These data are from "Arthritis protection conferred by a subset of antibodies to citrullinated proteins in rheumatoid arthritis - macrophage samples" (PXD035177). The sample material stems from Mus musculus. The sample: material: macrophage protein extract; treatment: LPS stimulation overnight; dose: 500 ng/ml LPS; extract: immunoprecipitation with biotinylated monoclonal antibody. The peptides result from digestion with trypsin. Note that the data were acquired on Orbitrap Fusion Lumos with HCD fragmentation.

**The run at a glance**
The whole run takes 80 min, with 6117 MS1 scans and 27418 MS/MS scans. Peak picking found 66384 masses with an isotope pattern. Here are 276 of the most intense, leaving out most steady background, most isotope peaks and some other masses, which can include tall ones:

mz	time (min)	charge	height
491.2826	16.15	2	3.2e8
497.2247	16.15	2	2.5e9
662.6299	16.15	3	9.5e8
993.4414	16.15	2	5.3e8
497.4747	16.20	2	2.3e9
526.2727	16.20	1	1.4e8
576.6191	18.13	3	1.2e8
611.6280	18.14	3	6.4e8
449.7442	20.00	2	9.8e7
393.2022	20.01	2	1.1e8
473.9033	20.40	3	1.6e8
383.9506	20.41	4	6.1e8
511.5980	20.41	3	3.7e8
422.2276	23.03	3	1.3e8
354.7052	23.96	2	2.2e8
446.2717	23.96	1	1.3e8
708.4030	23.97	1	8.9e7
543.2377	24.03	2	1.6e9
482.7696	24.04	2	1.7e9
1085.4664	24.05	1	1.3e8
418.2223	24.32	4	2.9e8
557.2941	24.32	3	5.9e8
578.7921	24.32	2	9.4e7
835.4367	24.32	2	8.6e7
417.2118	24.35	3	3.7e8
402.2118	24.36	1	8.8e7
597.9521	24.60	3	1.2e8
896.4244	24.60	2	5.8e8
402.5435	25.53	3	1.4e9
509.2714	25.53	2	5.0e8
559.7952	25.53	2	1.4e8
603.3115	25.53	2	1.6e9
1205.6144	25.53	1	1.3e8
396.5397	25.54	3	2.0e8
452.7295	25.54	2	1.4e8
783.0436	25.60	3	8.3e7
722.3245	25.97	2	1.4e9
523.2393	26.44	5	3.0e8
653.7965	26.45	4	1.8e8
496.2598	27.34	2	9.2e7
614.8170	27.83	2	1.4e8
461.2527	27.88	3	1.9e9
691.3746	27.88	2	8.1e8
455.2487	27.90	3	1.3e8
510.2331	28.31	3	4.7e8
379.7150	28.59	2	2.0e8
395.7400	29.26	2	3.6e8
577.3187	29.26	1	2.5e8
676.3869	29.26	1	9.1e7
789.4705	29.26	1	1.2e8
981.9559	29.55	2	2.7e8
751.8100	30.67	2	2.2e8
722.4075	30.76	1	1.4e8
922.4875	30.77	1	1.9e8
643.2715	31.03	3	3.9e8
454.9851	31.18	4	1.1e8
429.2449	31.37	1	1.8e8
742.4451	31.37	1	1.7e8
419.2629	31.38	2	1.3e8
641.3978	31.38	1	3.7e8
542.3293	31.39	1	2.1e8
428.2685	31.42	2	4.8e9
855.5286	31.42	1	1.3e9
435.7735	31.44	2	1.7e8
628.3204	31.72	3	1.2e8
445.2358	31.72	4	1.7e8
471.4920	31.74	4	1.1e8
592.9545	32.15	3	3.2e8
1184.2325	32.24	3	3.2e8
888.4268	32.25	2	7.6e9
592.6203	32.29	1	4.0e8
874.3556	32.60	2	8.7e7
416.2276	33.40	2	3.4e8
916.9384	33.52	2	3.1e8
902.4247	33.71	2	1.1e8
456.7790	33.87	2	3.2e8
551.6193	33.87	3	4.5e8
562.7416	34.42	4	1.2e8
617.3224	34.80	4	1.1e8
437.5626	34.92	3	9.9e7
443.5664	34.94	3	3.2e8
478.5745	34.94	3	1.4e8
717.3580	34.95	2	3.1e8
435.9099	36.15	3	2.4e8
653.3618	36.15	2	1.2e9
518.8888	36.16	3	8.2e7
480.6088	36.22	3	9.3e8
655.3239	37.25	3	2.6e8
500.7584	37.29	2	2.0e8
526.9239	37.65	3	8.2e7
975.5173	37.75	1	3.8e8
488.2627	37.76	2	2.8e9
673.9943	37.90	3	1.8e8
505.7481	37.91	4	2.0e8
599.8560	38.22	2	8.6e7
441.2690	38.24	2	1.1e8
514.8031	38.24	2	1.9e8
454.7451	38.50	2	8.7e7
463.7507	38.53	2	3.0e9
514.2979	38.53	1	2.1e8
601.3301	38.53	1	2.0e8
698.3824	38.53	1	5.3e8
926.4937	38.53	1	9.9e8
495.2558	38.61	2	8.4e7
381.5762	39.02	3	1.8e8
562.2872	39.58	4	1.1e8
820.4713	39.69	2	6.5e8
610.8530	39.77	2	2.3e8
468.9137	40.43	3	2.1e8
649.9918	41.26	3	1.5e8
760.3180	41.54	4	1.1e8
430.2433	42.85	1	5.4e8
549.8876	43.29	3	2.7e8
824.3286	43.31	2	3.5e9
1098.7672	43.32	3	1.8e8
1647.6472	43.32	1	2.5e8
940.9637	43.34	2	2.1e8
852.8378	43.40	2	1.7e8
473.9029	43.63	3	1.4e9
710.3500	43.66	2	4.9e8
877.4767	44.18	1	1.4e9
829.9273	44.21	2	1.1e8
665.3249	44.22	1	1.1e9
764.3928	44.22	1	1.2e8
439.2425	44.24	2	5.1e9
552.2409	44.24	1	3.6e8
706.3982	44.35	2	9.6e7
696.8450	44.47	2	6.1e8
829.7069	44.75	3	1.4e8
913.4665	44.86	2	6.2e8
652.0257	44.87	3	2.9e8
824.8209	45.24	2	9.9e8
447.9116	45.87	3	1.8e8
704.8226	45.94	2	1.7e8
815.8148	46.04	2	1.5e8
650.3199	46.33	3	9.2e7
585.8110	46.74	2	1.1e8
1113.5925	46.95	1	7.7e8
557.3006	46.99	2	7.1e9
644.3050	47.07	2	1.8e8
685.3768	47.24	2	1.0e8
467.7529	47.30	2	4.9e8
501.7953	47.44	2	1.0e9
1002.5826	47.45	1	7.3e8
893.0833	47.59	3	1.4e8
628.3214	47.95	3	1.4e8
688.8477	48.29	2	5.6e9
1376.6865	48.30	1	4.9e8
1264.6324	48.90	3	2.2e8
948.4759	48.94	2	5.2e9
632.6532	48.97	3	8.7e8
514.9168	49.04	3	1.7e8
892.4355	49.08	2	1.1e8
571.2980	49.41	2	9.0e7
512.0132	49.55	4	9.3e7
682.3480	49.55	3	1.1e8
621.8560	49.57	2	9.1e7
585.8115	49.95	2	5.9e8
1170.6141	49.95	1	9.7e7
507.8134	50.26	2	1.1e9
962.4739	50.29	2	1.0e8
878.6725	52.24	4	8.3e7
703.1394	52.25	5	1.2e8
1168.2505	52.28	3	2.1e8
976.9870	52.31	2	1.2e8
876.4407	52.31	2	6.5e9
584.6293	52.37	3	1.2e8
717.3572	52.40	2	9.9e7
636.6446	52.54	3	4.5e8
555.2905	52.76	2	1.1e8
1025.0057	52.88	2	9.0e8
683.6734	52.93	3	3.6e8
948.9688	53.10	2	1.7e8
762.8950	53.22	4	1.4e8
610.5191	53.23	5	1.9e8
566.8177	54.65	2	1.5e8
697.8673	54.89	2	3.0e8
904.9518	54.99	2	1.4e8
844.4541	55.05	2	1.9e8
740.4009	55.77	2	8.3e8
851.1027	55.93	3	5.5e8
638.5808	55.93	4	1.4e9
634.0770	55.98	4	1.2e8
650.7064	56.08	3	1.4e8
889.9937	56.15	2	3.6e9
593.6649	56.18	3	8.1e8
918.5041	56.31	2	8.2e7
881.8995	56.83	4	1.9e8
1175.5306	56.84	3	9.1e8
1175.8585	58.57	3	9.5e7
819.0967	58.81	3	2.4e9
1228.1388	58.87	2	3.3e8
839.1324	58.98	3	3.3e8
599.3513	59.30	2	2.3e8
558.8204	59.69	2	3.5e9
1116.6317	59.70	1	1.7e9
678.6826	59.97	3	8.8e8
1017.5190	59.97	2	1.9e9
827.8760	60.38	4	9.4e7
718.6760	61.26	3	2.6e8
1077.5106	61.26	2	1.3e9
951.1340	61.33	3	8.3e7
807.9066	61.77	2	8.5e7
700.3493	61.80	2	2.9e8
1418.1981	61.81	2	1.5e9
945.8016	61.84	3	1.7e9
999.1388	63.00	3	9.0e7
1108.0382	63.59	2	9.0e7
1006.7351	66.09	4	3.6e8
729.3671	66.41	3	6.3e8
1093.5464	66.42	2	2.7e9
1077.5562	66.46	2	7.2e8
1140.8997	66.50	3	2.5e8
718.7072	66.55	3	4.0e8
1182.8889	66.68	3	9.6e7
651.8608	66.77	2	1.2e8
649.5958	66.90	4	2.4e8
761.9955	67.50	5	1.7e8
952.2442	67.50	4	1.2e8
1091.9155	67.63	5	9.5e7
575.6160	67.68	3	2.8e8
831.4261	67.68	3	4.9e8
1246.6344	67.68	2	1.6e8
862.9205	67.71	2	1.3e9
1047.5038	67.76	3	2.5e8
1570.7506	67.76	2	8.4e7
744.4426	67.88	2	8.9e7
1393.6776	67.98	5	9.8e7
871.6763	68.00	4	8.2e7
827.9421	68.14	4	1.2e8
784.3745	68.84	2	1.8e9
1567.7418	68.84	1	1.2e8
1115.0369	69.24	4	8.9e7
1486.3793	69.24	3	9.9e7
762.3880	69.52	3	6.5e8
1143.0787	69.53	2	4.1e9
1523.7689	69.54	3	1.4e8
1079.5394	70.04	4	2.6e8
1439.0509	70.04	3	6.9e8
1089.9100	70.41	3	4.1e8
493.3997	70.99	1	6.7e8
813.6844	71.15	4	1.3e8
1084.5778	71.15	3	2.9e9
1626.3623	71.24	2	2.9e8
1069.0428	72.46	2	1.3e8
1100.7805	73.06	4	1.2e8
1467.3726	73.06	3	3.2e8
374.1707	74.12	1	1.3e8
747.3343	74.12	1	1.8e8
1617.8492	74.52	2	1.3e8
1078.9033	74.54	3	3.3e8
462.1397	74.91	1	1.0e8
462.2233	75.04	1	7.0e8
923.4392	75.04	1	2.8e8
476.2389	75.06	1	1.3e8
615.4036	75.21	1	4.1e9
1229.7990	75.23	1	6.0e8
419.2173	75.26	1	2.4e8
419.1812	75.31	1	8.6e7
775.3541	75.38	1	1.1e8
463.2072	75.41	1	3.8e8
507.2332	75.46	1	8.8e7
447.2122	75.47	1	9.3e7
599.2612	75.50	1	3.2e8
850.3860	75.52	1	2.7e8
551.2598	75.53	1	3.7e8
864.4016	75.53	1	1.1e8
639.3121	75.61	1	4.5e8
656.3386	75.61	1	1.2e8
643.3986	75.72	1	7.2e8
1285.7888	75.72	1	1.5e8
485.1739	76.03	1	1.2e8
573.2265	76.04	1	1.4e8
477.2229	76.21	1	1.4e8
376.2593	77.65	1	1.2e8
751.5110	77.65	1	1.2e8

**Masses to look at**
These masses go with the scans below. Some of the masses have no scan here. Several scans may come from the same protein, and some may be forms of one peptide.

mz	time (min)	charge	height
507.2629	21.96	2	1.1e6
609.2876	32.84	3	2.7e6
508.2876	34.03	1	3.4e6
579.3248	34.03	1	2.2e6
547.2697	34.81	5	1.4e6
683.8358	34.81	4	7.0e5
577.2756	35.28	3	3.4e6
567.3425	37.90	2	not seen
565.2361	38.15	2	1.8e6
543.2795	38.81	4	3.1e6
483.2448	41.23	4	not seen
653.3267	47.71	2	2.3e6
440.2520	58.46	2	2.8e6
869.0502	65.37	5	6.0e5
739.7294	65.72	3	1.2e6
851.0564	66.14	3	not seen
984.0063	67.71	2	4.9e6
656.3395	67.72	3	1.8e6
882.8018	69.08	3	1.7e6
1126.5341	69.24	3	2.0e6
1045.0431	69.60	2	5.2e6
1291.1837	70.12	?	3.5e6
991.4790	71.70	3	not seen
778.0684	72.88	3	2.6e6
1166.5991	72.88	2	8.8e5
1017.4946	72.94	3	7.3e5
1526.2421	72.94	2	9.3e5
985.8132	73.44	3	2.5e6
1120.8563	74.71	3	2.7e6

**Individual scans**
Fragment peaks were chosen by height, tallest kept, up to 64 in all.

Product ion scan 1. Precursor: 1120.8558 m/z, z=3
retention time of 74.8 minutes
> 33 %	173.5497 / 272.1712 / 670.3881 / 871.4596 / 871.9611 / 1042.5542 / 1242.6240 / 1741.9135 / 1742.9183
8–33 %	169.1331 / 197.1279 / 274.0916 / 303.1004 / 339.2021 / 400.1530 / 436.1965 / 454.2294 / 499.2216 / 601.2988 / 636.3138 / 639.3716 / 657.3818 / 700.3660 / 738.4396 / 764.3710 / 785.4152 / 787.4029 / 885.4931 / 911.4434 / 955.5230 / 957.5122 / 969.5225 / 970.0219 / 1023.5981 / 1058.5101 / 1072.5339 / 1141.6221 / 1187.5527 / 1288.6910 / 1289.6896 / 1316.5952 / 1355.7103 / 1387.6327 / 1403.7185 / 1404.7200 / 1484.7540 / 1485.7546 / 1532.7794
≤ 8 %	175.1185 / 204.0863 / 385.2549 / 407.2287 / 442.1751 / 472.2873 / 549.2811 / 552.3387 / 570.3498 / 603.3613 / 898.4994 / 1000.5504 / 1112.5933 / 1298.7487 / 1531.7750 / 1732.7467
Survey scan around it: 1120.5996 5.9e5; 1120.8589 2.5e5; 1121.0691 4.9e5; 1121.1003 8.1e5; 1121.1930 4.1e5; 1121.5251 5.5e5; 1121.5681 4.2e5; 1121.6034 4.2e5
Putative IDs:
- VYSLLFADQLSYEVGC(cam)QAEEFFQSLC(cam)TR [90%]
Protein: E3 ubiquitin-protein ligase RNF213 (Rnf213, E9Q555)
Ions assigned:
636.3138  y5
911.4434  y7
436.1965  y3
1058.5101  y8
764.3710  y6
1316.5952  y10
1387.6327  y11
1187.5527  y9
549.2811  y4
175.1185  y1
1732.7467  y14

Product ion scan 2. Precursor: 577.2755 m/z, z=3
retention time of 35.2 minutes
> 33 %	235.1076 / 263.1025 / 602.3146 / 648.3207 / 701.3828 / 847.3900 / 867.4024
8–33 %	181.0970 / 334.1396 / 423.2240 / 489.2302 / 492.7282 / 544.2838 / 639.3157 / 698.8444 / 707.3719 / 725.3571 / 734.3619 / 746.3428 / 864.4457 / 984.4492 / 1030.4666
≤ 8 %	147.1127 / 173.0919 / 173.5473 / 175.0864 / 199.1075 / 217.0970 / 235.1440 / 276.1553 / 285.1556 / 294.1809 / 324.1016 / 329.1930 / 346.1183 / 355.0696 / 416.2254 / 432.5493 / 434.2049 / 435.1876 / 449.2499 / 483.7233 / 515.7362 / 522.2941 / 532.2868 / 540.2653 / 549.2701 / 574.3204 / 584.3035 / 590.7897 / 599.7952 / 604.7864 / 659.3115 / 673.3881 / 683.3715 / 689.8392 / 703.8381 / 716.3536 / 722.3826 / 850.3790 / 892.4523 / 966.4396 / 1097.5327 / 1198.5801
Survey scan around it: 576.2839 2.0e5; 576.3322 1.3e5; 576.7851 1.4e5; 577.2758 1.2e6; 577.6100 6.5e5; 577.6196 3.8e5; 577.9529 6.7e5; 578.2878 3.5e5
Putative IDs:
- DFATPTLHTSDQSPGR [99%]
Protein: E3 ubiquitin-protein ligase RNF213 (Rnf213, E9Q555)
Ions assigned:
235.1076  a2
648.3207  y12²⁺
263.1025  b2
847.3900  y8
984.4492  y9
698.8444  y13²⁺
734.3619  y14²⁺
725.3571  y14-H2O²⁺
639.3157  y12-H2O²⁺
334.1396  b3
746.3428  y7
544.2838  y5
492.7282  y9²⁺
181.0970  int TP-H2O
689.8392  y13-H2O²⁺
549.2701  y10²⁺
483.7233  y9-H2O²⁺
329.1930  y3
1097.5327  y10
599.7952  y11²⁺
659.3115  y6
1198.5801  y11
416.2254  y4
435.1876  b4
173.0919  int AT
590.7897  y11-H2O²⁺
199.1075  int TP
540.2653  y10-H2O²⁺
966.4396  y9-H2O
449.2499  int PTLH

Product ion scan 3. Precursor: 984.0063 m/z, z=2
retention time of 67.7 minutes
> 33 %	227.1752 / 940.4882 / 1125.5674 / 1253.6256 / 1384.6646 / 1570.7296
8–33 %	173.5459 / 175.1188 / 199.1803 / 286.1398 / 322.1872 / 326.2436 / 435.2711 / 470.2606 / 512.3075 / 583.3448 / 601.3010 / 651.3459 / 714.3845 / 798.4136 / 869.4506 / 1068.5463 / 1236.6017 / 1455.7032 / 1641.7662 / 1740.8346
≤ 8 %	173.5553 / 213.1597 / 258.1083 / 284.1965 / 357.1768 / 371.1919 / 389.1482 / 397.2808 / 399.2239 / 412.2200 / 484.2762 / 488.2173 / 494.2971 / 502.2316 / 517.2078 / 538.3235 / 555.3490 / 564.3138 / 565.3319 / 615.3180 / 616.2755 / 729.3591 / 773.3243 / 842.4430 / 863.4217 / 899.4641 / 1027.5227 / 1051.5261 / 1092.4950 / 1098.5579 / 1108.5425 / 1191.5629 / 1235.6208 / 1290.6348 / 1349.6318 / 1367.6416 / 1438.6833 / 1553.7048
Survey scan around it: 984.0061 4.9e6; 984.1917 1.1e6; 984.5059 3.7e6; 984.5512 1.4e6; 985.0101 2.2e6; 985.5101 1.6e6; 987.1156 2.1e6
Putative IDs:
- IIVADAMQGQAAFSELFR [99%]
Protein: E3 ubiquitin-protein ligase RNF213 (Rnf213, E9Q555)
Ions assigned:
1125.5674  y10
1253.6256  y11
1384.6646  y12
1570.7296  y14
227.1752  b2
940.4882  y8
1641.7662  y15
1455.7032  y13
869.4506  y7
798.4136  y6
651.3459  y5
199.1803  a2
326.2436  b3
583.3448  b6
1068.5463  y9
1740.8346  y16
1236.6017  y11-NH3
322.1872  y2
512.3075  b5
435.2711  y3
714.3845  b7
286.1398  int VAD
175.1188  y1
842.4430  b8
397.2808  b4
564.3138  y4
357.1768  int VADA
1098.5579  b11
399.2239  int IVAD
284.1965  int IVA
1108.5425  y10-NH3
258.1083  int ADA
555.3490  a6
899.4641  b9
1235.6208  y11-H2O
494.2971  b5-H2O
1027.5227  b10
1553.7048  y14-NH3
565.3319  b6-H2O
1438.6833  y13-NH3
1367.6416  y12-NH3
389.1482  int ADAM
213.1597  int IV
1051.5261  y9-NH3

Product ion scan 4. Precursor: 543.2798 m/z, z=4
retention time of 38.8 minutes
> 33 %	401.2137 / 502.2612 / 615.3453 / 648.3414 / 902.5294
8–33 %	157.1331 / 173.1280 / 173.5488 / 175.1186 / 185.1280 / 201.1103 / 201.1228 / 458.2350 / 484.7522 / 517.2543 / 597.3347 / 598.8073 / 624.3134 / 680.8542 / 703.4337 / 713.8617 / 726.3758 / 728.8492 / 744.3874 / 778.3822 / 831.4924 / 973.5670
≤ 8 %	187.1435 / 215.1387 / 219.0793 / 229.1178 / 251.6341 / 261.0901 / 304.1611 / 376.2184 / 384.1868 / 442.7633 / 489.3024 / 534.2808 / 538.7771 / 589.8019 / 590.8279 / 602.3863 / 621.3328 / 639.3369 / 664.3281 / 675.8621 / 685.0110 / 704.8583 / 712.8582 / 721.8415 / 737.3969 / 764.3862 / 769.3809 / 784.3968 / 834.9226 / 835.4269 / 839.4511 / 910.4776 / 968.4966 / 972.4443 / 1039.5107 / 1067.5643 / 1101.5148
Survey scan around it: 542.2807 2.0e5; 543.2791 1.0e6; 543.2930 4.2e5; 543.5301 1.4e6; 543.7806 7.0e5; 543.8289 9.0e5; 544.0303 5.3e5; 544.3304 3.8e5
Putative IDs:
- VTC(cam)RPPKEVIDMELTPER [99%]
Protein: E3 ubiquitin-protein ligase RNF213 (Rnf213, E9Q555)
Ions assigned:
401.2137  y3
502.2612  y4
615.3453  y5
648.3414  b11²⁺
778.3822  b13²⁺
517.2543  b4
175.1186  y1
201.1103  y3²⁺
713.8617  b12²⁺
744.3874  y6
201.1228  b2
173.1280  a2
726.3758  y6-H2O
484.7522  b8²⁺
597.3347  y5-H2O
251.6341  y4²⁺
534.2808  b9²⁺
304.1611  y2
215.1387  int LT
384.1868  y3-NH3
968.4966  b8
972.4443  y8-H2O
590.8279  b10²⁺
1067.5643  b9
187.1435  int LT-CO
261.0901  int ME
639.3369  b11-H2O²⁺
839.4511  b7
835.4269  b14²⁺ 13C
229.1178  int EV
769.3809  b13-H2O²⁺
834.9226  b14²⁺
704.8583  b12-H2O²⁺
538.7771  prec-H2O⁴⁺

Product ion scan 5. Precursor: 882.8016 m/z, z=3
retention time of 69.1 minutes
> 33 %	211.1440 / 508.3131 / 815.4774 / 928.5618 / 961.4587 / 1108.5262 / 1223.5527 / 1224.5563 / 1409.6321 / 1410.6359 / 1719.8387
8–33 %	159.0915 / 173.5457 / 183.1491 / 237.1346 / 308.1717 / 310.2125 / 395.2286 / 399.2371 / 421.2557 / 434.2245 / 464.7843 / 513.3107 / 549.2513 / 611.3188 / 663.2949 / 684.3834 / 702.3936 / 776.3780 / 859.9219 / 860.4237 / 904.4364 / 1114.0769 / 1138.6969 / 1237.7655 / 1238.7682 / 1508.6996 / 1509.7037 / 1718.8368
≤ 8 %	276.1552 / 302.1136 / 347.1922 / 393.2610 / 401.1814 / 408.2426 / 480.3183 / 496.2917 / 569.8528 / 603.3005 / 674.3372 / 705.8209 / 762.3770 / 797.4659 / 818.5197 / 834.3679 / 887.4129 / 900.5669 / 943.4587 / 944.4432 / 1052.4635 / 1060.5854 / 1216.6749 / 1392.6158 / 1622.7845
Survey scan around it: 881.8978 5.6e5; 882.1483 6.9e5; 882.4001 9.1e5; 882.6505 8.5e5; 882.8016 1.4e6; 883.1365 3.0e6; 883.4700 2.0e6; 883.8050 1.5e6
Putative IDs:
- VHALPPSLIPLVWDFGQLNDSAEK [99%]
Protein: E3 ubiquitin-protein ligase RNF213 (Rnf213, E9Q555)
Ions assigned:
928.5618  b9
815.4774  b8
1410.6359  y12 13C
1409.6321  y12
961.4587  y9
1108.5262  y10
1224.5563  y11 13C
508.3131  int PPSLI
1223.5527  y11
211.1440  int LP
1719.8387  y15 13C
860.4237  y15²⁺ 13C
310.2125  int PLV
421.2557  b4
663.2949  y6
776.3780  y7
611.3188  int PLVWD
1718.8368  y15
308.1717  b3
183.1491  int LP-CO
1509.7037  y13 13C
159.0915  immonium W
859.9219  y15²⁺
1238.7682  b12 13C
513.3107  b10²⁺
1237.7655  b12
1508.6996  y13
1138.6969  b11
702.3936  b7
464.7843  b9²⁺
684.3834  b7-H2O
434.2245  y4
904.4364  y8
395.2286  int LPPS
237.1346  b2
549.2513  y5
399.2371  b8-H2O²⁺
408.2426  b8²⁺
797.4659  b8-H2O
900.5669  a9
401.1814  int VWD
1392.6158  y12-NH3
302.1136  int WD
276.1552  y2
393.2610  a4
887.4129  y8-NH3
569.8528  b11²⁺
347.1922  y3
496.2917  int PLVW

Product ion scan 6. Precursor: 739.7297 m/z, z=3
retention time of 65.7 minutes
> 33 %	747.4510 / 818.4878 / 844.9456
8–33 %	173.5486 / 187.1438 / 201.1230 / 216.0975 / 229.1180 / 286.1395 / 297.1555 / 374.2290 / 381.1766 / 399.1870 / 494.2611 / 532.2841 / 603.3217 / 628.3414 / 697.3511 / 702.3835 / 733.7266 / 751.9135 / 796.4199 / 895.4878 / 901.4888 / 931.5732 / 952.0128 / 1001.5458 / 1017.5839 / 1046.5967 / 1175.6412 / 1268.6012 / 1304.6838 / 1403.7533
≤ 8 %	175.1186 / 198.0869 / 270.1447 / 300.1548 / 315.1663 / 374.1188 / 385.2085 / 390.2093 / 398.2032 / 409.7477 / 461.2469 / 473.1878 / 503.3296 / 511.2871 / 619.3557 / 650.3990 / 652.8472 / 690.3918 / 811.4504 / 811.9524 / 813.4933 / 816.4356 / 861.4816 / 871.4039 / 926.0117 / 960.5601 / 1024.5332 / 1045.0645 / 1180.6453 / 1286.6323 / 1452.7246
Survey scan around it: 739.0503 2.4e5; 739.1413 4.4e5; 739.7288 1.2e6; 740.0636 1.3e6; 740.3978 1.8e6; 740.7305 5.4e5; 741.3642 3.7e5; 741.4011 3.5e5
Putative IDs:
- QSVTIGEVVEEDLAPFSLRK [99%]
Protein: E3 ubiquitin-protein ligase RNF213 (Rnf213, E9Q555)
Ions assigned:
747.4510  y6
844.9456  y15²⁺
818.4878  y7
1304.6838  y11
399.1870  b4-NH3
952.0128  y17²⁺
702.3835  y12²⁺
733.7266  prec-H2O³⁺
1268.6012  b12-H2O
374.2290  y6²⁺
1046.5967  y9
901.4888  y16²⁺
931.5732  y8
1175.6412  y10
796.4199  b8-H2O
1403.7533  y12
751.9135  y13²⁺
697.3511  b7-H2O
286.1395  int GEV
1001.5458  y18²⁺
201.1230  int VT
229.1180  int EV
297.1555  b3-H2O
895.4878  b9-H2O
216.0975  b2
300.1548  int IGE
1024.5332  b10-H2O
511.2871  b5-H2O
503.3296  y4
315.1663  b3
398.2032  b4-H2O
652.8472  y11²⁺
198.0869  b2-H2O
1045.0645  y19²⁺
374.1188  int EED
473.1878  int VEED
650.3990  y5
1452.7246  b14-H2O
409.7477  y7²⁺
816.4356  y14²⁺
385.2085  int GEVV

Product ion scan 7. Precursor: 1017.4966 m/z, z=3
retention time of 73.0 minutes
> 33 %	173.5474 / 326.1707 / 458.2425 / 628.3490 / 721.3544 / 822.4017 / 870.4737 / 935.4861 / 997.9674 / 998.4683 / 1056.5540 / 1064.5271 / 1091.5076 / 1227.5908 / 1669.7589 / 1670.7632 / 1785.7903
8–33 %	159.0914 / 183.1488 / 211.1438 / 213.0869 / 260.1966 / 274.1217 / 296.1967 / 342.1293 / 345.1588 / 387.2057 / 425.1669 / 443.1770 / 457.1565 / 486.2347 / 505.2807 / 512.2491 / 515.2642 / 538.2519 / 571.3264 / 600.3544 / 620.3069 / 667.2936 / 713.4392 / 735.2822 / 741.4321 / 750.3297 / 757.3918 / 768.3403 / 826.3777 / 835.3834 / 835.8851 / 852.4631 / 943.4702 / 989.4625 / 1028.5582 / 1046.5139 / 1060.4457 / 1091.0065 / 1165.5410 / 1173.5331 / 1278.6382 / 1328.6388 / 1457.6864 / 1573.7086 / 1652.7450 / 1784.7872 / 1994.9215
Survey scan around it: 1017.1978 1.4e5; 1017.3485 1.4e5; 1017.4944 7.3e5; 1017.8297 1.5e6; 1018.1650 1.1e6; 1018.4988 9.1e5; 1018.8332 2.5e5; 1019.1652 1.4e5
Putative IDs:
- LC(cam)LALGIEWPIDPDETYELTTDNMLK [99%]
Protein: E3 ubiquitin-protein ligase RNF213 (Rnf213, E9Q555)
Ions assigned:
822.4017  y7
998.4683  y17²⁺ 13C
326.1707  int PID
935.4861  y8
1064.5271  y9
1670.7632  y14 13C
1669.7589  y14
1227.5908  y10
721.3544  y6
1056.5540  b9
997.9674  y17²⁺
870.4737  b8
1785.7903  y15 13C
458.2425  b4
1091.5076  y18²⁺ 13C
628.3490  b6
1328.6388  y11
835.8851  y14²⁺ 13C
741.4321  b7
159.0914  immonium W
620.3069  y5
274.1217  b2
345.1588  int C(cam)LA
835.3834  y14²⁺
505.2807  y4
387.2057  b3
571.3264  b5
1784.7872  y15
183.1488  int PI-CO
1091.0065  y18²⁺
342.1293  int PDE
667.2936  int PIDPDE
260.1966  y2
512.2491  int WPID
1028.5582  a9
826.3777  y14-H2O²⁺
443.1770  int PDET
735.2822  int PDETYE
1457.6864  y12
213.0869  int DP
1994.9215  y17
600.3544  a6
457.1565  int DPDE
713.4392  a7
1652.7450  y14-NH3
852.4631  b8-H2O
538.2519  int PIDPD
211.1438  int PI
486.2347  int GIEW
1046.5139  y9-H2O

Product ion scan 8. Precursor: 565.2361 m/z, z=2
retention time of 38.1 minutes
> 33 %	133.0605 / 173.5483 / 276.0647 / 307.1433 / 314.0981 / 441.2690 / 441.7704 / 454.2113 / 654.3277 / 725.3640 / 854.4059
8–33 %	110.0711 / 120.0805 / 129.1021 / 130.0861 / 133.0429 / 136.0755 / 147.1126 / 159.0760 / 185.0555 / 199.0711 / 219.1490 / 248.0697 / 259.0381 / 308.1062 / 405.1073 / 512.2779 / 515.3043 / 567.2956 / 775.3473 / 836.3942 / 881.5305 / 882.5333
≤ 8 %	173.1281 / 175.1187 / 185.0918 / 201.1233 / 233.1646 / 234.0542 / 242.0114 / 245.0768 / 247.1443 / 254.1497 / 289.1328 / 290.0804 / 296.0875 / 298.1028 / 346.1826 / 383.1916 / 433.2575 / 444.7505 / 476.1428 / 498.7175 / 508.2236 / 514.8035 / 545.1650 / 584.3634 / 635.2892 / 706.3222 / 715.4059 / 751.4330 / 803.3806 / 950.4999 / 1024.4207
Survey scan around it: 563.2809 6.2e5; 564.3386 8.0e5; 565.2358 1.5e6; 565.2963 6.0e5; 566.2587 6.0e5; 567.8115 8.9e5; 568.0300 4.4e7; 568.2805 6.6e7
Putative IDs:
- DC(cam)EASIFC(cam)K [99%]
Protein: E3 ubiquitin-protein ligase RNF213 (Rnf213, E9Q555)
Ions assigned:
854.4059  y7
725.3640  y6
276.0647  b2
307.1433  y2
454.2113  y3
654.3277  y5
405.1073  b3
248.0697  a2
147.1126  y1
129.1021  y1-H2O
567.2956  y4
836.3942  y7-H2O
120.0805  immonium F
308.1062  int FC(cam)
159.0760  int AS
133.0429  immonium C(cam)
130.0861  y1-NH3
545.1650  b5-H2O
289.1328  y2-H2O
290.0804  int C(cam)E
476.1428  b4
201.1233  int SI
173.1281  int SI-CO
498.7175  y8-H2O²⁺
508.2236  int SIFC(cam)

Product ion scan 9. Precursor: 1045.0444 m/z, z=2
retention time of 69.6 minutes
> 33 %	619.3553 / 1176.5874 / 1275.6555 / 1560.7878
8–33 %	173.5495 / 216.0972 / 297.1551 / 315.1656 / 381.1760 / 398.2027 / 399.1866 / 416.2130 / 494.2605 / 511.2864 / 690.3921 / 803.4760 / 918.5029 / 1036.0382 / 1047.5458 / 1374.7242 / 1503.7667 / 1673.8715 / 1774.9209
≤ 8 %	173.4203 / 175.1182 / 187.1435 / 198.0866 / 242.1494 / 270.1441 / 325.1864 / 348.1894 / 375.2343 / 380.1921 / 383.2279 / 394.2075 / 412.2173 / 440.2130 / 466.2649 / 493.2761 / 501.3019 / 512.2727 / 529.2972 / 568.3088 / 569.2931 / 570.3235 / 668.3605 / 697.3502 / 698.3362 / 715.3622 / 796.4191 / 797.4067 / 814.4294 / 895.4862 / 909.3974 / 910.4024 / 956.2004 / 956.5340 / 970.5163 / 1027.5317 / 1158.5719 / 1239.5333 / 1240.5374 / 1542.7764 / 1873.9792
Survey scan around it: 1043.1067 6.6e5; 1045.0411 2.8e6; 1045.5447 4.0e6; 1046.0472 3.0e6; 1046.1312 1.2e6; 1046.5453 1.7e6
Compared with scan 6, this peptide measures about 128.09 Da lighter. Recurring here: that scan's b2 and b3. Shifted by that mass: that scan's y4 to 375.2343 (y3 here), y6 to 619.3553 (y5 here), y7 to 690.3921 (y6 here), y8 to 803.4760 (y7 here), y9 to 918.5029 (y8 here).
Putative IDs:
- QSVTIGEVVEEDLAPFSLR [99%]
Protein: E3 ubiquitin-protein ligase RNF213 (Rnf213, E9Q555)
Ions assigned:
1560.7878  y14
619.3553  y5
1275.6555  y11
1176.5874  y10
1374.7242  y12
1036.0382  prec-H2O²⁺
1774.9209  y16
690.3921  y6
1673.8715  y15
1047.5458  y9
803.4760  y7
398.2027  b4-H2O
918.5029  y8
1503.7667  y13
416.2130  b4
511.2864  b5-H2O
297.1551  b3-H2O
315.1656  b3
399.1866  b4-NH3
216.0972  b2
569.2931  b6-NH3
698.3362  b7-NH3
797.4067  b8-NH3
512.2727  b5-NH3
796.4191  b8-H2O
175.1182  y1
198.0866  b2-H2O
697.3502  b7-H2O
814.4294  b8
375.2343  y3
715.3622  b7
1542.7764  y14-H2O
1158.5719  y10-H2O
501.3019  a5
529.2972  b5
1873.9792  y17
895.4862  b9-H2O
348.1894  int FSL
568.3088  b6-H2O

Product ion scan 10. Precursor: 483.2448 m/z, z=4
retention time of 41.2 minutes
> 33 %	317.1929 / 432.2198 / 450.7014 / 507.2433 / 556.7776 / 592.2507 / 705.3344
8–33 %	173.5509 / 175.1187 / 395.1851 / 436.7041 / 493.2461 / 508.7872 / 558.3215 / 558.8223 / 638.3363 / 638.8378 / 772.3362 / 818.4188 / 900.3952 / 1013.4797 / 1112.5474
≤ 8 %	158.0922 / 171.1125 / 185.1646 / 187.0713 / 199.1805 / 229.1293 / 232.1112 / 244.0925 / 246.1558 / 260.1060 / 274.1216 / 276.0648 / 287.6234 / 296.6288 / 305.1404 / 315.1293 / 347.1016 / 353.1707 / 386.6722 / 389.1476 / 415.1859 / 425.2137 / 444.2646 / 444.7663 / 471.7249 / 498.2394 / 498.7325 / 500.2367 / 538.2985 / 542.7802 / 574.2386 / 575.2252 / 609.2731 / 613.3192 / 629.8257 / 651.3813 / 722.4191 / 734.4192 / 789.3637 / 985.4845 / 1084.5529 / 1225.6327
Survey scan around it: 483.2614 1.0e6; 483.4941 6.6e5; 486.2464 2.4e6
Putative IDs:
- AHREDYQLVILC(cam)DAAR [99%]
Protein: E3 ubiquitin-protein ligase RNF213 (Rnf213, E9Q555)
Ions assigned:
507.2433  b8²⁺
450.7014  b7²⁺
592.2507  y5
556.7776  b9²⁺
432.2198  y4
705.3344  y6
317.1929  y3
900.3952  b7
1013.4797  b8
1112.5474  b9
175.1187  y1
818.4188  y7
772.3362  b6
246.1558  y2
296.6288  y5²⁺
347.1016  int C(cam)DA
985.4845  a8
609.2731  b5
613.3192  b10²⁺
575.2252  y5-NH3
1084.5529  a9
353.1707  y6²⁺
305.1404  b5²⁺
276.0648  int C(cam)D
229.1293  y2-NH3
158.0922  y1-NH3
498.7325  b8-NH3²⁺
386.6722  b6²⁺
1225.6327  b10
389.1476  int LC(cam)D
287.6234  y5-H2O²⁺
498.2394  b8-H2O²⁺
574.2386  y5-H2O
274.1216  int LC(cam)
187.0713  int DA

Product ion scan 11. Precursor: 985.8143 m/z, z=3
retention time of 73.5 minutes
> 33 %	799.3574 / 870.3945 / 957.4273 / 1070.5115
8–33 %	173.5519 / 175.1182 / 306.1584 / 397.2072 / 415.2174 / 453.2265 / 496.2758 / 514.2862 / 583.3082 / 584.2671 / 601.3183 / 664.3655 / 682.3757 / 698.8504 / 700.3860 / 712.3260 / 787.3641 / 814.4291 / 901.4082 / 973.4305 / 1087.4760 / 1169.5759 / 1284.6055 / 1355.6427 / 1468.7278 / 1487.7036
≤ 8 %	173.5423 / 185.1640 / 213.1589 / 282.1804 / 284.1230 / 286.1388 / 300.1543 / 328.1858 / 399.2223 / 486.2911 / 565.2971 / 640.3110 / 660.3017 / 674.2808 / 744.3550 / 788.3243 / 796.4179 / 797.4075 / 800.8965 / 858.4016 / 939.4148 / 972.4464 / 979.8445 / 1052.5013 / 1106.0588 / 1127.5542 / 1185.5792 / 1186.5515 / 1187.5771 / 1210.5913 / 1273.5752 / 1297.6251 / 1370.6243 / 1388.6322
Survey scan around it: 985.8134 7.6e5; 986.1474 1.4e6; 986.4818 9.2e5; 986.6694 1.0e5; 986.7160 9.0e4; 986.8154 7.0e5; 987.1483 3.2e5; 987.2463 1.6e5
Putative IDs:
- LVDSVSVNPSETC(cam)VIADVLSASQMFMR [99%]
Protein: E3 ubiquitin-protein ligase RNF213 (Rnf213, E9Q555)
Ions assigned:
957.4273  y8
1070.5115  y9
799.3574  y6
870.3945  y7
1355.6427  y12
1284.6055  y11
814.4291  b8
712.3260  y5
1468.7278  y13
584.2671  y4
682.3757  b7-H2O
514.2862  b5
306.1584  y2
496.2758  b5-H2O
453.2265  y3
1169.5759  y10
175.1182  y1
1487.7036  b14
700.3860  b7
583.3082  b6-H2O
415.2174  b4
601.3183  b6
397.2072  b4-H2O
300.1543  int IAD
213.1589  b2
674.2808  int PSETC(cam)V
796.4179  b8-H2O
185.1640  a2
328.1858  b3
486.2911  a5
939.4148  y8-H2O
1388.6322  b13
1127.5542  b11
797.4075  b8-NH3
399.2223  int VIAD
1370.6243  b13-H2O
286.1388  int ADV
1210.5913  b12-H2O
284.1230  y4-NH3²⁺
1052.5013  y9-H2O

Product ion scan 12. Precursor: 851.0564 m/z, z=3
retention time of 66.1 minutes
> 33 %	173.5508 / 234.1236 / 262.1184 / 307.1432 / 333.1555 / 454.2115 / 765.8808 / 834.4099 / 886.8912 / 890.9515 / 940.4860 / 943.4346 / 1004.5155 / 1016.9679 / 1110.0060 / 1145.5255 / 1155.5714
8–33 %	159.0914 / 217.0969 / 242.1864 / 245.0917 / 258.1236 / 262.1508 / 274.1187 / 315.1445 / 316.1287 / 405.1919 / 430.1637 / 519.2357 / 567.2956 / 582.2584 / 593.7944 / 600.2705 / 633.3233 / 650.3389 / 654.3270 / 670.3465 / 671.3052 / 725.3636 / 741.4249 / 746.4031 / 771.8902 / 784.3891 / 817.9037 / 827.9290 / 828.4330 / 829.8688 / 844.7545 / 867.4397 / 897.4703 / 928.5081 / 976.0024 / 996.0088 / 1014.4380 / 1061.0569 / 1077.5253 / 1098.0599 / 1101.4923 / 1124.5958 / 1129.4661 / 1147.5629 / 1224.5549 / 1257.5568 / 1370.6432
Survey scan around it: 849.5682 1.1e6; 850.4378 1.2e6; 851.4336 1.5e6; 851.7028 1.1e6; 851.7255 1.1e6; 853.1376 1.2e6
Relative to scan 8, this peptide measures about 1421.69 Da heavier. Recurring here: scan 8's y2, y3, y4, y5 and y6.
Putative IDs:
- NFAWFLNC(cam)QLKDC(cam)EASIFC(cam)K [99%]
Protein: E3 ubiquitin-protein ligase RNF213 (Rnf213, E9Q555)
Ions assigned:
234.1236  a2
262.1184  b2
1110.0060  y17²⁺
1016.9679  y16²⁺
333.1555  b3
1145.5255  y18²⁺
454.2115  y3
943.4346  y15²⁺
886.8912  y14²⁺
307.1432  y2
1129.4661  y9
1257.5568  y10
654.3270  y5
1014.4380  y8
159.0914  immonium W
725.3636  y6
405.1919  int FAW
1370.6432  y11
316.1287  b3-NH3
245.0917  b2-NH3
315.1445  b3-H2O
519.2357  b4
1101.4923  y17-NH3²⁺
242.1864  int LK
567.2956  y4
829.8688  y13²⁺
258.1236  int AW

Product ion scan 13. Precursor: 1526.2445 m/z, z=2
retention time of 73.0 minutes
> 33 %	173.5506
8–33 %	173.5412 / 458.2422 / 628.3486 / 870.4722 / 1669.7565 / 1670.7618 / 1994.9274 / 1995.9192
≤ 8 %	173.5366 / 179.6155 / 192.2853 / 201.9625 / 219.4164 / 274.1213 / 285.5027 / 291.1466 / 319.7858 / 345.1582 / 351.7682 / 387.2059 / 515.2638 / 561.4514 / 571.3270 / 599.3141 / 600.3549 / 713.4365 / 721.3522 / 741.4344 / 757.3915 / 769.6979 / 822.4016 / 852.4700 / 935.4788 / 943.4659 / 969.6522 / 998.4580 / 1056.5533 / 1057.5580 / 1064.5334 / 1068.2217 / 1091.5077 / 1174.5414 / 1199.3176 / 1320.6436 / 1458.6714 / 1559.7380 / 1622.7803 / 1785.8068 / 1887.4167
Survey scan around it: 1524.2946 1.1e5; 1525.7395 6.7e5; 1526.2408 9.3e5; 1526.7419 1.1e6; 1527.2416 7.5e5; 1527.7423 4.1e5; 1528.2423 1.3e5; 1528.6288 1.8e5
Putative IDs:
- LC(cam)LALGIEWPIDPDETYELTTDNMLK at M+1 [99%]
Protein: E3 ubiquitin-protein ligase RNF213 (Rnf213, E9Q555)
Ions assigned:
1995.9192  y17 13C
1670.7618  y14 13C
1669.7565  y14
1994.9274  y17
628.3486  b6
870.4722  b8
458.2422  b4
1057.5580  b9 13C
822.4016  y7
741.4344  b7
1056.5533  b9
571.3270  b5
721.3522  y6
387.2059  b3
935.4788  y8
274.1213  b2
713.4365  a7
345.1582  int C(cam)LA
1064.5334  y9
600.3549  a6
852.4700  b8-H2O

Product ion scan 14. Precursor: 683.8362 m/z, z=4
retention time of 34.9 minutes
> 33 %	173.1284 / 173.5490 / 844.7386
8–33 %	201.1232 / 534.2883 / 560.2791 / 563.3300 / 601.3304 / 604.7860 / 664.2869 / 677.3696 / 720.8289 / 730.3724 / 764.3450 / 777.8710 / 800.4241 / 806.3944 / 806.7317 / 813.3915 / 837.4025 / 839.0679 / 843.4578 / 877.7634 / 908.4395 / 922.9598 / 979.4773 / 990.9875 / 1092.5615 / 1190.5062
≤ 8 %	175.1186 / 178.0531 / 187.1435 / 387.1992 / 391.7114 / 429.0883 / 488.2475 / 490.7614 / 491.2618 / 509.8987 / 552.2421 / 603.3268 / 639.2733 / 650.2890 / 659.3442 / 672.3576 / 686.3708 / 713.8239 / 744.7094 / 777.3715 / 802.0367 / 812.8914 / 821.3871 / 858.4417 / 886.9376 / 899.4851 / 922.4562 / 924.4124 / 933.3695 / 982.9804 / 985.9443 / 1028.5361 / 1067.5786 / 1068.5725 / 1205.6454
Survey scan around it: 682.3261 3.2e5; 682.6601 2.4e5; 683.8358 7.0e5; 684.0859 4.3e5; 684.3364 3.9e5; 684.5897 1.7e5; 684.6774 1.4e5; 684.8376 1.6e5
Putative IDs:
- TVDGEHLHEDSGLHIIAAC(cam)NPYRK [99%]
Protein: E3 ubiquitin-protein ligase RNF213 (Rnf213, E9Q555)
Ions assigned:
173.1284  a2
844.7386  y22³⁺
1092.5615  y9
979.4773  y8
201.1232  b2
806.7317  y21³⁺ 13C
908.4395  y7
563.3300  y4
837.4025  y6
877.7634  y23³⁺
922.9598  y16²⁺ 13C
677.3696  y5
800.4241  y14²⁺
990.9875  y17²⁺
764.3450  b14²⁺
806.3944  y21³⁺
1205.6454  y10
639.2733  b6
603.3268  y10²⁺
922.4562  y16²⁺
509.8987  b14³⁺

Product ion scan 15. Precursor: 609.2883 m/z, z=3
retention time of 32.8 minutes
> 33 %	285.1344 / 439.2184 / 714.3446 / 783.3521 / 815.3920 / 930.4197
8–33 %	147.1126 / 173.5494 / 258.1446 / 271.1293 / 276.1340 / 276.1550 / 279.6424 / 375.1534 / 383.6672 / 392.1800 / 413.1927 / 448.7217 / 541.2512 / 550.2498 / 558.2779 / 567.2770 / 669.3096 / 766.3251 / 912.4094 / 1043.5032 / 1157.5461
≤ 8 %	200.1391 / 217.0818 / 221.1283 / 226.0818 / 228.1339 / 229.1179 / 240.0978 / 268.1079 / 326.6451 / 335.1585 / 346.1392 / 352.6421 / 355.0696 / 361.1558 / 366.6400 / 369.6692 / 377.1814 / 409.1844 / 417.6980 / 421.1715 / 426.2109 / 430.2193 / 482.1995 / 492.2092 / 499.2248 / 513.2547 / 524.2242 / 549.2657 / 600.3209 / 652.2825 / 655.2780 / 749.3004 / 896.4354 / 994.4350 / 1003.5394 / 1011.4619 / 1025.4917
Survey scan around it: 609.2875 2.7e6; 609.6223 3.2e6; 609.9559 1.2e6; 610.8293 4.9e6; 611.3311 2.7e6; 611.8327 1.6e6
Putative IDs:
- FHQQQNLDTFQYEK [99%]
Protein: E3 ubiquitin-protein ligase RNF213 (Rnf213, E9Q555)
Ions assigned:
930.4197  y7
815.3920  y6
783.3521  b6
285.1344  b2
439.2184  y3
714.3446  y5
669.3096  b5
541.2512  b4
413.1927  b3
567.2770  y4
912.4094  y7-H2O
1043.5032  y8
766.3251  b6-NH3
392.1800  b6²⁺
147.1126  y1
550.2498  y4-NH3
383.6672  b6-NH3²⁺
276.1340  int FQ
276.1550  y2
271.1293  b4²⁺
258.1446  y2-H2O
1157.5461  y9
448.7217  b7²⁺
549.2657  y4-H2O
335.1585  b5²⁺
994.4350  b8-NH3
1025.4917  y8-H2O
200.1391  int NL-CO
896.4354  b7
377.1814  int TFQ
652.2825  b5-NH3
1011.4619  b8
228.1339  int NL
492.2092  int DTFQ
499.2248  int QQQN
524.2242  b4-NH3
229.1179  int LD
513.2547  y8-H2O²⁺
217.0818  int DT
421.1715  int QYE
326.6451  b5-NH3²⁺

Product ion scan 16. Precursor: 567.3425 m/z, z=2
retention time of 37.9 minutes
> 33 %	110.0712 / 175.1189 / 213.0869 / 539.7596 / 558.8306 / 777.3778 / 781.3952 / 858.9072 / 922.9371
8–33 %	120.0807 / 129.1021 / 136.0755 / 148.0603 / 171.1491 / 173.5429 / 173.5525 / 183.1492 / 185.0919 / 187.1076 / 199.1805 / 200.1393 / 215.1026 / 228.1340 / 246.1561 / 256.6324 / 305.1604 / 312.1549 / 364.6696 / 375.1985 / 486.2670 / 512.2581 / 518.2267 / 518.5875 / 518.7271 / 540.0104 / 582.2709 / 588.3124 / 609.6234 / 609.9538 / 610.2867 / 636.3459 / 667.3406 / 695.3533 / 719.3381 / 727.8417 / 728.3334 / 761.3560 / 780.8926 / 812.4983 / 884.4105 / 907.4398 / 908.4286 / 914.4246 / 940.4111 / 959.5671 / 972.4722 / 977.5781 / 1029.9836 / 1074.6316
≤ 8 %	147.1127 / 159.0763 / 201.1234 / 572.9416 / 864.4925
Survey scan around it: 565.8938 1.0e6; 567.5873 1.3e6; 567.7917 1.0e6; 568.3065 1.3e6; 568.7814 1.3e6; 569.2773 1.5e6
Putative IDs:
- RLLSAATVFR [90%]
Protein: E3 ubiquitin-protein ligase RNF213 (Rnf213, E9Q555)
Ions assigned:
558.8306  prec-NH3²⁺
175.1189  y1
120.0807  immonium F
959.5671  b9
977.5781  y9
812.4983  b8
305.1604  y2-NH3
864.4925  y8
Probable second peptide in the scan: IPDVQYVNRPFPDSEHEAR, charge 4, m/z 568.03; its peaks: y2 246.1561, y3 375.1985, y4 512.2581, y6 728.3334, y8 940.4111

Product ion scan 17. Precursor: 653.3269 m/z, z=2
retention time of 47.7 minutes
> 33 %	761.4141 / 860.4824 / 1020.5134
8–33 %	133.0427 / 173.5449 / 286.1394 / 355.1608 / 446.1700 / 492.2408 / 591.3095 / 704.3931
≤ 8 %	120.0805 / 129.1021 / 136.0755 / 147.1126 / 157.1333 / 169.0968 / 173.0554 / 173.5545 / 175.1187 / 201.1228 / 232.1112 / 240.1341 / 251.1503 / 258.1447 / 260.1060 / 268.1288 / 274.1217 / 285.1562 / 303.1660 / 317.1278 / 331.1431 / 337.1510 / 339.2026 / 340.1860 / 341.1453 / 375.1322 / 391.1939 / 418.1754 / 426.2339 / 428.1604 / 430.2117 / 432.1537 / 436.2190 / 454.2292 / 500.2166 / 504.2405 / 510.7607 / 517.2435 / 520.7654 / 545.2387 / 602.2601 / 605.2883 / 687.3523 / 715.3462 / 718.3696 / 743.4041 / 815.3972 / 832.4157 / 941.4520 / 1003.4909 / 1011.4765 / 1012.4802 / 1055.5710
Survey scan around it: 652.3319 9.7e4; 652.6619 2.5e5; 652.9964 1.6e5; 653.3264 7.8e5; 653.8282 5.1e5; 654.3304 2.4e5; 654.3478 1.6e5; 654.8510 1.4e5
Putative IDs:
- DGLC(cam)VGIVTSER [99%]
Protein: E3 ubiquitin-protein ligase RNF213 (Rnf213, E9Q555)
Ions assigned:
761.4141  y7
860.4824  y8
1020.5134  y9
591.3095  y5
286.1394  b3
492.2408  y4
446.1700  b4
704.3931  y6
133.0427  immonium C(cam)
232.1112  int C(cam)V-CO
258.1447  a3
260.1060  int C(cam)V
391.1939  y3
517.2435  a5
175.1187  y1
418.1754  a4
510.7607  y9²⁺
545.2387  b5
430.2117  int GLC(cam)V
317.1278  int C(cam)VG
274.1217  int LC(cam)
602.2601  b6
173.0554  b2
715.3462  b7
1003.4909  y9-NH3
428.1604  b4-H2O
201.1228  int VT
331.1431  int GLC(cam)
743.4041  y7-H2O
687.3523  a7
268.1288  b3-H2O

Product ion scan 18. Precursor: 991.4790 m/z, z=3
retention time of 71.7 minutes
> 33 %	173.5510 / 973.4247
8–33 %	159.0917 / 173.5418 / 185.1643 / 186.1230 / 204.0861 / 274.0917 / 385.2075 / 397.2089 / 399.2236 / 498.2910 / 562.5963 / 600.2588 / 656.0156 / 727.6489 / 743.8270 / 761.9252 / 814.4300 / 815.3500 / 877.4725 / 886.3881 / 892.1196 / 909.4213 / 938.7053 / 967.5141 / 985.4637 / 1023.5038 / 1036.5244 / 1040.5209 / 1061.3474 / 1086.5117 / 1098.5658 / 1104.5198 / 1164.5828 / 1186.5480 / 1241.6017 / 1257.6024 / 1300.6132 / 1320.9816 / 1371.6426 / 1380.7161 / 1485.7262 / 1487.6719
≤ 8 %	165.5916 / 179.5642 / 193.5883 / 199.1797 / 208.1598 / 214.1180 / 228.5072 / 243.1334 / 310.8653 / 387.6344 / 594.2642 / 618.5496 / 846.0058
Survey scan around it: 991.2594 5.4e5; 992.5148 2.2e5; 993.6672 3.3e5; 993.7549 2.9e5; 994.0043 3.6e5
Putative IDs:
- LVDSVSVNPSETC(cam)VIADVLSASQM(ox)FMR at M+1 [45%]
- LVDSVSVNPSETC(cam)VIADVLSASQMFM(ox)R at M+1 [45%]
Protein: E3 ubiquitin-protein ligase RNF213 (Rnf213, E9Q555)
Ions assigned, taking the likeliest candidate:
973.4247  y8
1086.5117  y9
815.3500  y6
1371.6426  y12
909.4213  y8-CH4SO
886.3881  y7
985.4637  prec-NH3³⁺
185.1643  a2
1300.6132  y11
814.4300  b8
600.2588  y4
397.2089  b4-H2O
399.2236  int VIAD

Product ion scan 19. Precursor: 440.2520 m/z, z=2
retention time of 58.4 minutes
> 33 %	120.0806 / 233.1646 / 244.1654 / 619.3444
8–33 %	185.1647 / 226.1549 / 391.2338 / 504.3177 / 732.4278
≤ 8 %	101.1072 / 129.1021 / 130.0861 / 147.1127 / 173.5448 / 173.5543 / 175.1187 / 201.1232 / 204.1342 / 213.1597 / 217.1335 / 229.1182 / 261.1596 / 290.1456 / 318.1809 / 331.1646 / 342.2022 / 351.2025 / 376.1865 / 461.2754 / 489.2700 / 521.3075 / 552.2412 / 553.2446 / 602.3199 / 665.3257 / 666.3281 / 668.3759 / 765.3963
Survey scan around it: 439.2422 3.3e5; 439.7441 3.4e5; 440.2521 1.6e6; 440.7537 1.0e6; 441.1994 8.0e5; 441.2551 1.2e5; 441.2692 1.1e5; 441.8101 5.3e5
Putative IDs:
- FLDLFPK [99%]
Protein: E3 ubiquitin-protein ligase RNF213 (Rnf213, E9Q555)
Ions assigned:
120.0806  immonium F
244.1654  y2
233.1646  a2
619.3444  y5
732.4278  y6
391.2338  y3
226.1549  y2-H2O
504.3177  y4
376.1865  b3
229.1182  int LD
147.1127  y1
261.1596  b2
342.2022  int LDL
129.1021  y1-H2O
201.1232  int LD-CO
461.2754  a4
130.0861  y1-NH3
489.2700  b4
101.1072  immonium K
602.3199  y5-NH3

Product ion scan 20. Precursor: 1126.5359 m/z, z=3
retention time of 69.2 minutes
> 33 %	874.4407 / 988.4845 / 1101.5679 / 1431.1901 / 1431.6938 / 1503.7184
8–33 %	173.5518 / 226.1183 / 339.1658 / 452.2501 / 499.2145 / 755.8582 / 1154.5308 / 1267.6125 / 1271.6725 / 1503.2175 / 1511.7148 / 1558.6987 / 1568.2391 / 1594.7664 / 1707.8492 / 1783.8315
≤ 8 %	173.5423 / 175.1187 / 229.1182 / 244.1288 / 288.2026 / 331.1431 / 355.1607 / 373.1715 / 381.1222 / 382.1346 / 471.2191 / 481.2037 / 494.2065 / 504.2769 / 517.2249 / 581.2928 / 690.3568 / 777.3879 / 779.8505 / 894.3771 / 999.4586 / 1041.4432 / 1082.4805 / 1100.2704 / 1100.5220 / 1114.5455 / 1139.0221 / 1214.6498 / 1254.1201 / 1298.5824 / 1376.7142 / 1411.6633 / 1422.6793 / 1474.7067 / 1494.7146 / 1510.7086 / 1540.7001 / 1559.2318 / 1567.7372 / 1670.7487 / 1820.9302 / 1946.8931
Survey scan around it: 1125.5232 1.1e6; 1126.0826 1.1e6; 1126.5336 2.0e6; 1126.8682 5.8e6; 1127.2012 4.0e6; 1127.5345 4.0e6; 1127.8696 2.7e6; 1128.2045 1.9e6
Putative IDs:
- GSVEGSPEEC(cam)LQHFLIYC(cam)GLINPSWSELR [99%]
Protein: E3 ubiquitin-protein ligase RNF213 (Rnf213, E9Q555)
Ions assigned:
1431.6938  y12
988.4845  y8
874.4407  y7
1431.1901  y23²⁺
1101.5679  y9
1503.7184  y25²⁺ 13C
1594.7664  y13
1271.6725  y11
1503.2175  y25²⁺
226.1183  b3-H2O
1568.2391  y26²⁺ 13C
499.2145  b6-H2O
1707.8492  y14
1783.8315  b16
1474.7067  y24²⁺
504.2769  y4
373.1715  b4
288.2026  y2
1567.7372  y26²⁺
1214.6498  y10
1559.2318  y26-NH3²⁺
517.2249  b6
175.1187  y1
1820.9302  y15
777.3879  y6
690.3568  y5
1670.7487  b15
494.2065  int IYC(cam)G
381.1222  int YC(cam)G
229.1182  int VE
1494.7146  y25-NH3²⁺
1139.0221  b20²⁺
244.1288  b3
1946.8931  b17
355.1607  b4-H2O
1082.4805  b19²⁺
331.1431  int C(cam)GL
1422.6793  y23-NH3²⁺

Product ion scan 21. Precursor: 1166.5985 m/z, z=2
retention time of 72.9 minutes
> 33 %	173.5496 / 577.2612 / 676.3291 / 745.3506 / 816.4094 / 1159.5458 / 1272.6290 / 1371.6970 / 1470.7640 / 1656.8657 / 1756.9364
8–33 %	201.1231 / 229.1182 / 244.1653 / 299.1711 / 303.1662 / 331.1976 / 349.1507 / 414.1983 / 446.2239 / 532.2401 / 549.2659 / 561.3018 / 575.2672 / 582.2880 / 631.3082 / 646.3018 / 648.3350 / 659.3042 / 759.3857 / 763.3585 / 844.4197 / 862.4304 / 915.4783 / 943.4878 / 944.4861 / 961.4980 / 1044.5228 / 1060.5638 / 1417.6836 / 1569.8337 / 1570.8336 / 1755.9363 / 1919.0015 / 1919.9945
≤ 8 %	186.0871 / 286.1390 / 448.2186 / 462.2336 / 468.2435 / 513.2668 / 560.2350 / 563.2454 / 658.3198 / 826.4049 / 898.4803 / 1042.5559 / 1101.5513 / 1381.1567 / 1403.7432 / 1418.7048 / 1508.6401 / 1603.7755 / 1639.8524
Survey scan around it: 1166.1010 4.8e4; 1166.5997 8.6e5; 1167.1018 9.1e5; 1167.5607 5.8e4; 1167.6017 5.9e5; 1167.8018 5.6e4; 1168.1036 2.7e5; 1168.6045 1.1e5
Putative IDs:
- DLGQYVSVVVLDEVGLAEDSPK [99%]
Protein: E3 ubiquitin-protein ligase RNF213 (Rnf213, E9Q555)
Ions assigned:
1470.7640  y14
1371.6970  y13
1656.8657  y16
1272.6290  y12
1159.5458  y11
816.4094  y8
1756.9364  y17 13C
577.2612  b5
745.3506  b7-H2O
676.3291  b6
1570.8336  y15 13C
1755.9363  y17
414.1983  b4
844.4197  b8-H2O
646.3018  y6
1044.5228  y10
1569.8337  y15
229.1182  b2
961.4980  b9
915.4783  y9
575.2672  y5
862.4304  b8
201.1231  a2
759.3857  y7
1919.9945  y18 13C
331.1976  y3
763.3585  b7
549.2659  a5
1060.5638  b10
1919.0015  y18
299.1711  int LGQ
244.1653  y2
648.3350  a6
349.1507  int GQY
659.3042  b6-NH3
446.2239  y4
943.4878  b9-H2O
560.2350  b5-NH3
448.2186  int GQYV
658.3198  b6-H2O
462.2336  int LGQY
286.1390  b3
186.0871  int GQ
1042.5559  b10-H2O
1639.8524  y16-NH3

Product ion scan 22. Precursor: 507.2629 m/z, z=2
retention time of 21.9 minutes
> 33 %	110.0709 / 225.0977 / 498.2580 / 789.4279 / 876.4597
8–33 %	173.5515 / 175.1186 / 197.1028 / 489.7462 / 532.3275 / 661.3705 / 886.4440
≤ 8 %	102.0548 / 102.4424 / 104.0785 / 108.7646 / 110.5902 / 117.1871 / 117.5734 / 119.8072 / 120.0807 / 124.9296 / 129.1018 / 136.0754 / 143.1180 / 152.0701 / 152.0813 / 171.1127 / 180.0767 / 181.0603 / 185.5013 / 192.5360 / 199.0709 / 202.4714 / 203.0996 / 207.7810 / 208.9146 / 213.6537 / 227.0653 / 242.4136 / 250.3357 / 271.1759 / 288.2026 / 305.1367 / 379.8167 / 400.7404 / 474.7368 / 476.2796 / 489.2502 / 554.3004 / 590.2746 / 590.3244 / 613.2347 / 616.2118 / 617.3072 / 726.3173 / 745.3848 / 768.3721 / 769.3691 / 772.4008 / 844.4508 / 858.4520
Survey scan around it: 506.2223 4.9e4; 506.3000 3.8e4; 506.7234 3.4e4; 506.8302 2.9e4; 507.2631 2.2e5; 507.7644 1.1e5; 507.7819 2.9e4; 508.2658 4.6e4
Putative IDs:
- HSQEMILR [99%]
Protein: E3 ubiquitin-protein ligase RNF213 (Rnf213, E9Q555)
Ions assigned:
876.4597  y7
110.0709  immonium H
498.2580  prec-H2O²⁺
789.4279  y6
225.0977  b2
175.1186  y1
661.3705  y5
532.3275  y4
197.1028  a2
288.2026  y2
726.3173  b6
772.4008  y6-NH3
271.1759  y2-NH3
613.2347  b5
858.4520  y7-H2O
102.0548  immonium E

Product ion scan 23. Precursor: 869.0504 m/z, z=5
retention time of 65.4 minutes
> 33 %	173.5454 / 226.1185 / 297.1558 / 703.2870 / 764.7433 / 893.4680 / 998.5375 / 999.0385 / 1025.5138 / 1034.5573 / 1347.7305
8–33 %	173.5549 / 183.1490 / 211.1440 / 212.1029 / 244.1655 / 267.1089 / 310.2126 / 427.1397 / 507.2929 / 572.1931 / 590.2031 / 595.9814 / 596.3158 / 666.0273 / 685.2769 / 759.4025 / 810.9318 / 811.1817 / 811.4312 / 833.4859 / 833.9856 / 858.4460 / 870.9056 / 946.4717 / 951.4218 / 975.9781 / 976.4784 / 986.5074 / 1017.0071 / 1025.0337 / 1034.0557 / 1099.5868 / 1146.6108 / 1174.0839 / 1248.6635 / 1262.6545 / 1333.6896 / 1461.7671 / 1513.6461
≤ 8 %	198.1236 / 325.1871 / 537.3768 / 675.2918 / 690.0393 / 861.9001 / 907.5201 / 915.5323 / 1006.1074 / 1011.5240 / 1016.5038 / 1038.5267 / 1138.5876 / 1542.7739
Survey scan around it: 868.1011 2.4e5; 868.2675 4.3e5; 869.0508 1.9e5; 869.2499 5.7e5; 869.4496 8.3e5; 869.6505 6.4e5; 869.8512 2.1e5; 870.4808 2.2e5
Putative IDs:
- EHC(cam)YIPSTFSQYKVPLVPQAPLPNIQAYLQSHYQVPK [99%]
Protein: E3 ubiquitin-protein ligase RNF213 (Rnf213, E9Q555)
Ions assigned:
999.0385  y17²⁺ 13C
893.4680  y15²⁺
998.5375  y17²⁺
703.2870  b5
1025.5138  b17²⁺
297.1558  int PQA
226.1185  int PQ
764.7433  y20³⁺
1034.5573  y18²⁺ 13C
244.1655  y2
976.4784  b16²⁺ 13C
596.3158  y15³⁺ 13C
1034.0557  y18²⁺
975.9781  b16²⁺
1146.6108  y20²⁺
183.1490  int IP-CO
685.2769  b5-H2O
870.9056  b14²⁺
595.9814  y15³⁺
590.2031  b4
267.1089  b2
1333.6896  y11
427.1397  b3
211.1440  int IP
666.0273  y17³⁺
858.4460  y7
507.2929  int PQAPL
1017.0071  b17-H2O²⁺ 13C
572.1931  b4-H2O
1099.5868  y9
986.5074  y8
310.2126  int VPL
1262.6545  y10
1513.6461  b12
212.1029  int PN
675.2918  a5
198.1236  int PQ-CO
1016.5038  b17-H2O²⁺
325.1871  int VPQ
861.9001  b14-H2O²⁺

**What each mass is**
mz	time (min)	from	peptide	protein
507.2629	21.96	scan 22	HSQEMILR	Rnf213
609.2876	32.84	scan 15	FHQQQNLDTFQYEK	Rnf213
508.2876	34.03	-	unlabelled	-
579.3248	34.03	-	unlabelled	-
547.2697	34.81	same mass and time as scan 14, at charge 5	TVDGEHLHEDSGLHIIAAC(cam)NPYRK	Rnf213
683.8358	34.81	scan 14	TVDGEHLHEDSGLHIIAAC(cam)NPYRK	Rnf213
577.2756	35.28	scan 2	DFATPTLHTSDQSPGR	Rnf213
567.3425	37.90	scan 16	RLLSAATVFR	Rnf213
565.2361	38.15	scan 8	DC(cam)EASIFC(cam)K	Rnf213
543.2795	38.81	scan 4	VTC(cam)RPPKEVIDMELTPER	Rnf213
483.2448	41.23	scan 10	AHREDYQLVILC(cam)DAAR	Rnf213
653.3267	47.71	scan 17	DGLC(cam)VGIVTSER	Rnf213
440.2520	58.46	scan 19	FLDLFPK	Rnf213
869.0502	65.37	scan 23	EHC(cam)YIPSTFSQYKVPLVPQAPLPNIQAYLQSHYQVPK	Rnf213
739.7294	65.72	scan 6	QSVTIGEVVEEDLAPFSLRK	Rnf213
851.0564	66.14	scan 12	NFAWFLNC(cam)QLKDC(cam)EASIFC(cam)K	Rnf213
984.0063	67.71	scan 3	IIVADAMQGQAAFSELFR	Rnf213
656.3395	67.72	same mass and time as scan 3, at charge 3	IIVADAMQGQAAFSELFR	Rnf213
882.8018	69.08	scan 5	VHALPPSLIPLVWDFGQLNDSAEK	Rnf213
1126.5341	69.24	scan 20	GSVEGSPEEC(cam)LQHFLIYC(cam)GLINPSWSELR	Rnf213
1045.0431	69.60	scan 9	QSVTIGEVVEEDLAPFSLR	Rnf213
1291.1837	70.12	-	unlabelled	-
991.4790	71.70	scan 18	LVDSVSVNPSETC(cam)VIADVLSASQM(ox)FMR at M+1 (site uncertain)	Rnf213
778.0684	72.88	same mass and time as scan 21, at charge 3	DLGQYVSVVVLDEVGLAEDSPK	Rnf213
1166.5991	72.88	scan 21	DLGQYVSVVVLDEVGLAEDSPK	Rnf213
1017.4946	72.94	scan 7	LC(cam)LALGIEWPIDPDETYELTTDNMLK	Rnf213
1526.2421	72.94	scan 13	LC(cam)LALGIEWPIDPDETYELTTDNMLK at M+1	Rnf213
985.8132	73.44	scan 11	LVDSVSVNPSETC(cam)VIADVLSASQMFMR	Rnf213
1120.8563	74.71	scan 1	VYSLLFADQLSYEVGC(cam)QAEEFFQSLC(cam)TR	Rnf213

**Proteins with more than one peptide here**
- Scans 1, 2, 3, 4, 5, 6, 7, 8, 9, 10, 11, 12, 13, 14, 15, 16, 17, 18, 19, 20, 21, 22 and 23: 21 peptides of E3 ubiquitin-protein ligase RNF213 (Rnf213, E9Q555). These scans cover residues 1853-1955, 2084-2108, 2135-2197, 2222-2257, 2338-2363, 2467-2498, 2529-2552, 2562-2588, 2741-2758 and 2794-2815 of its 5148 residues.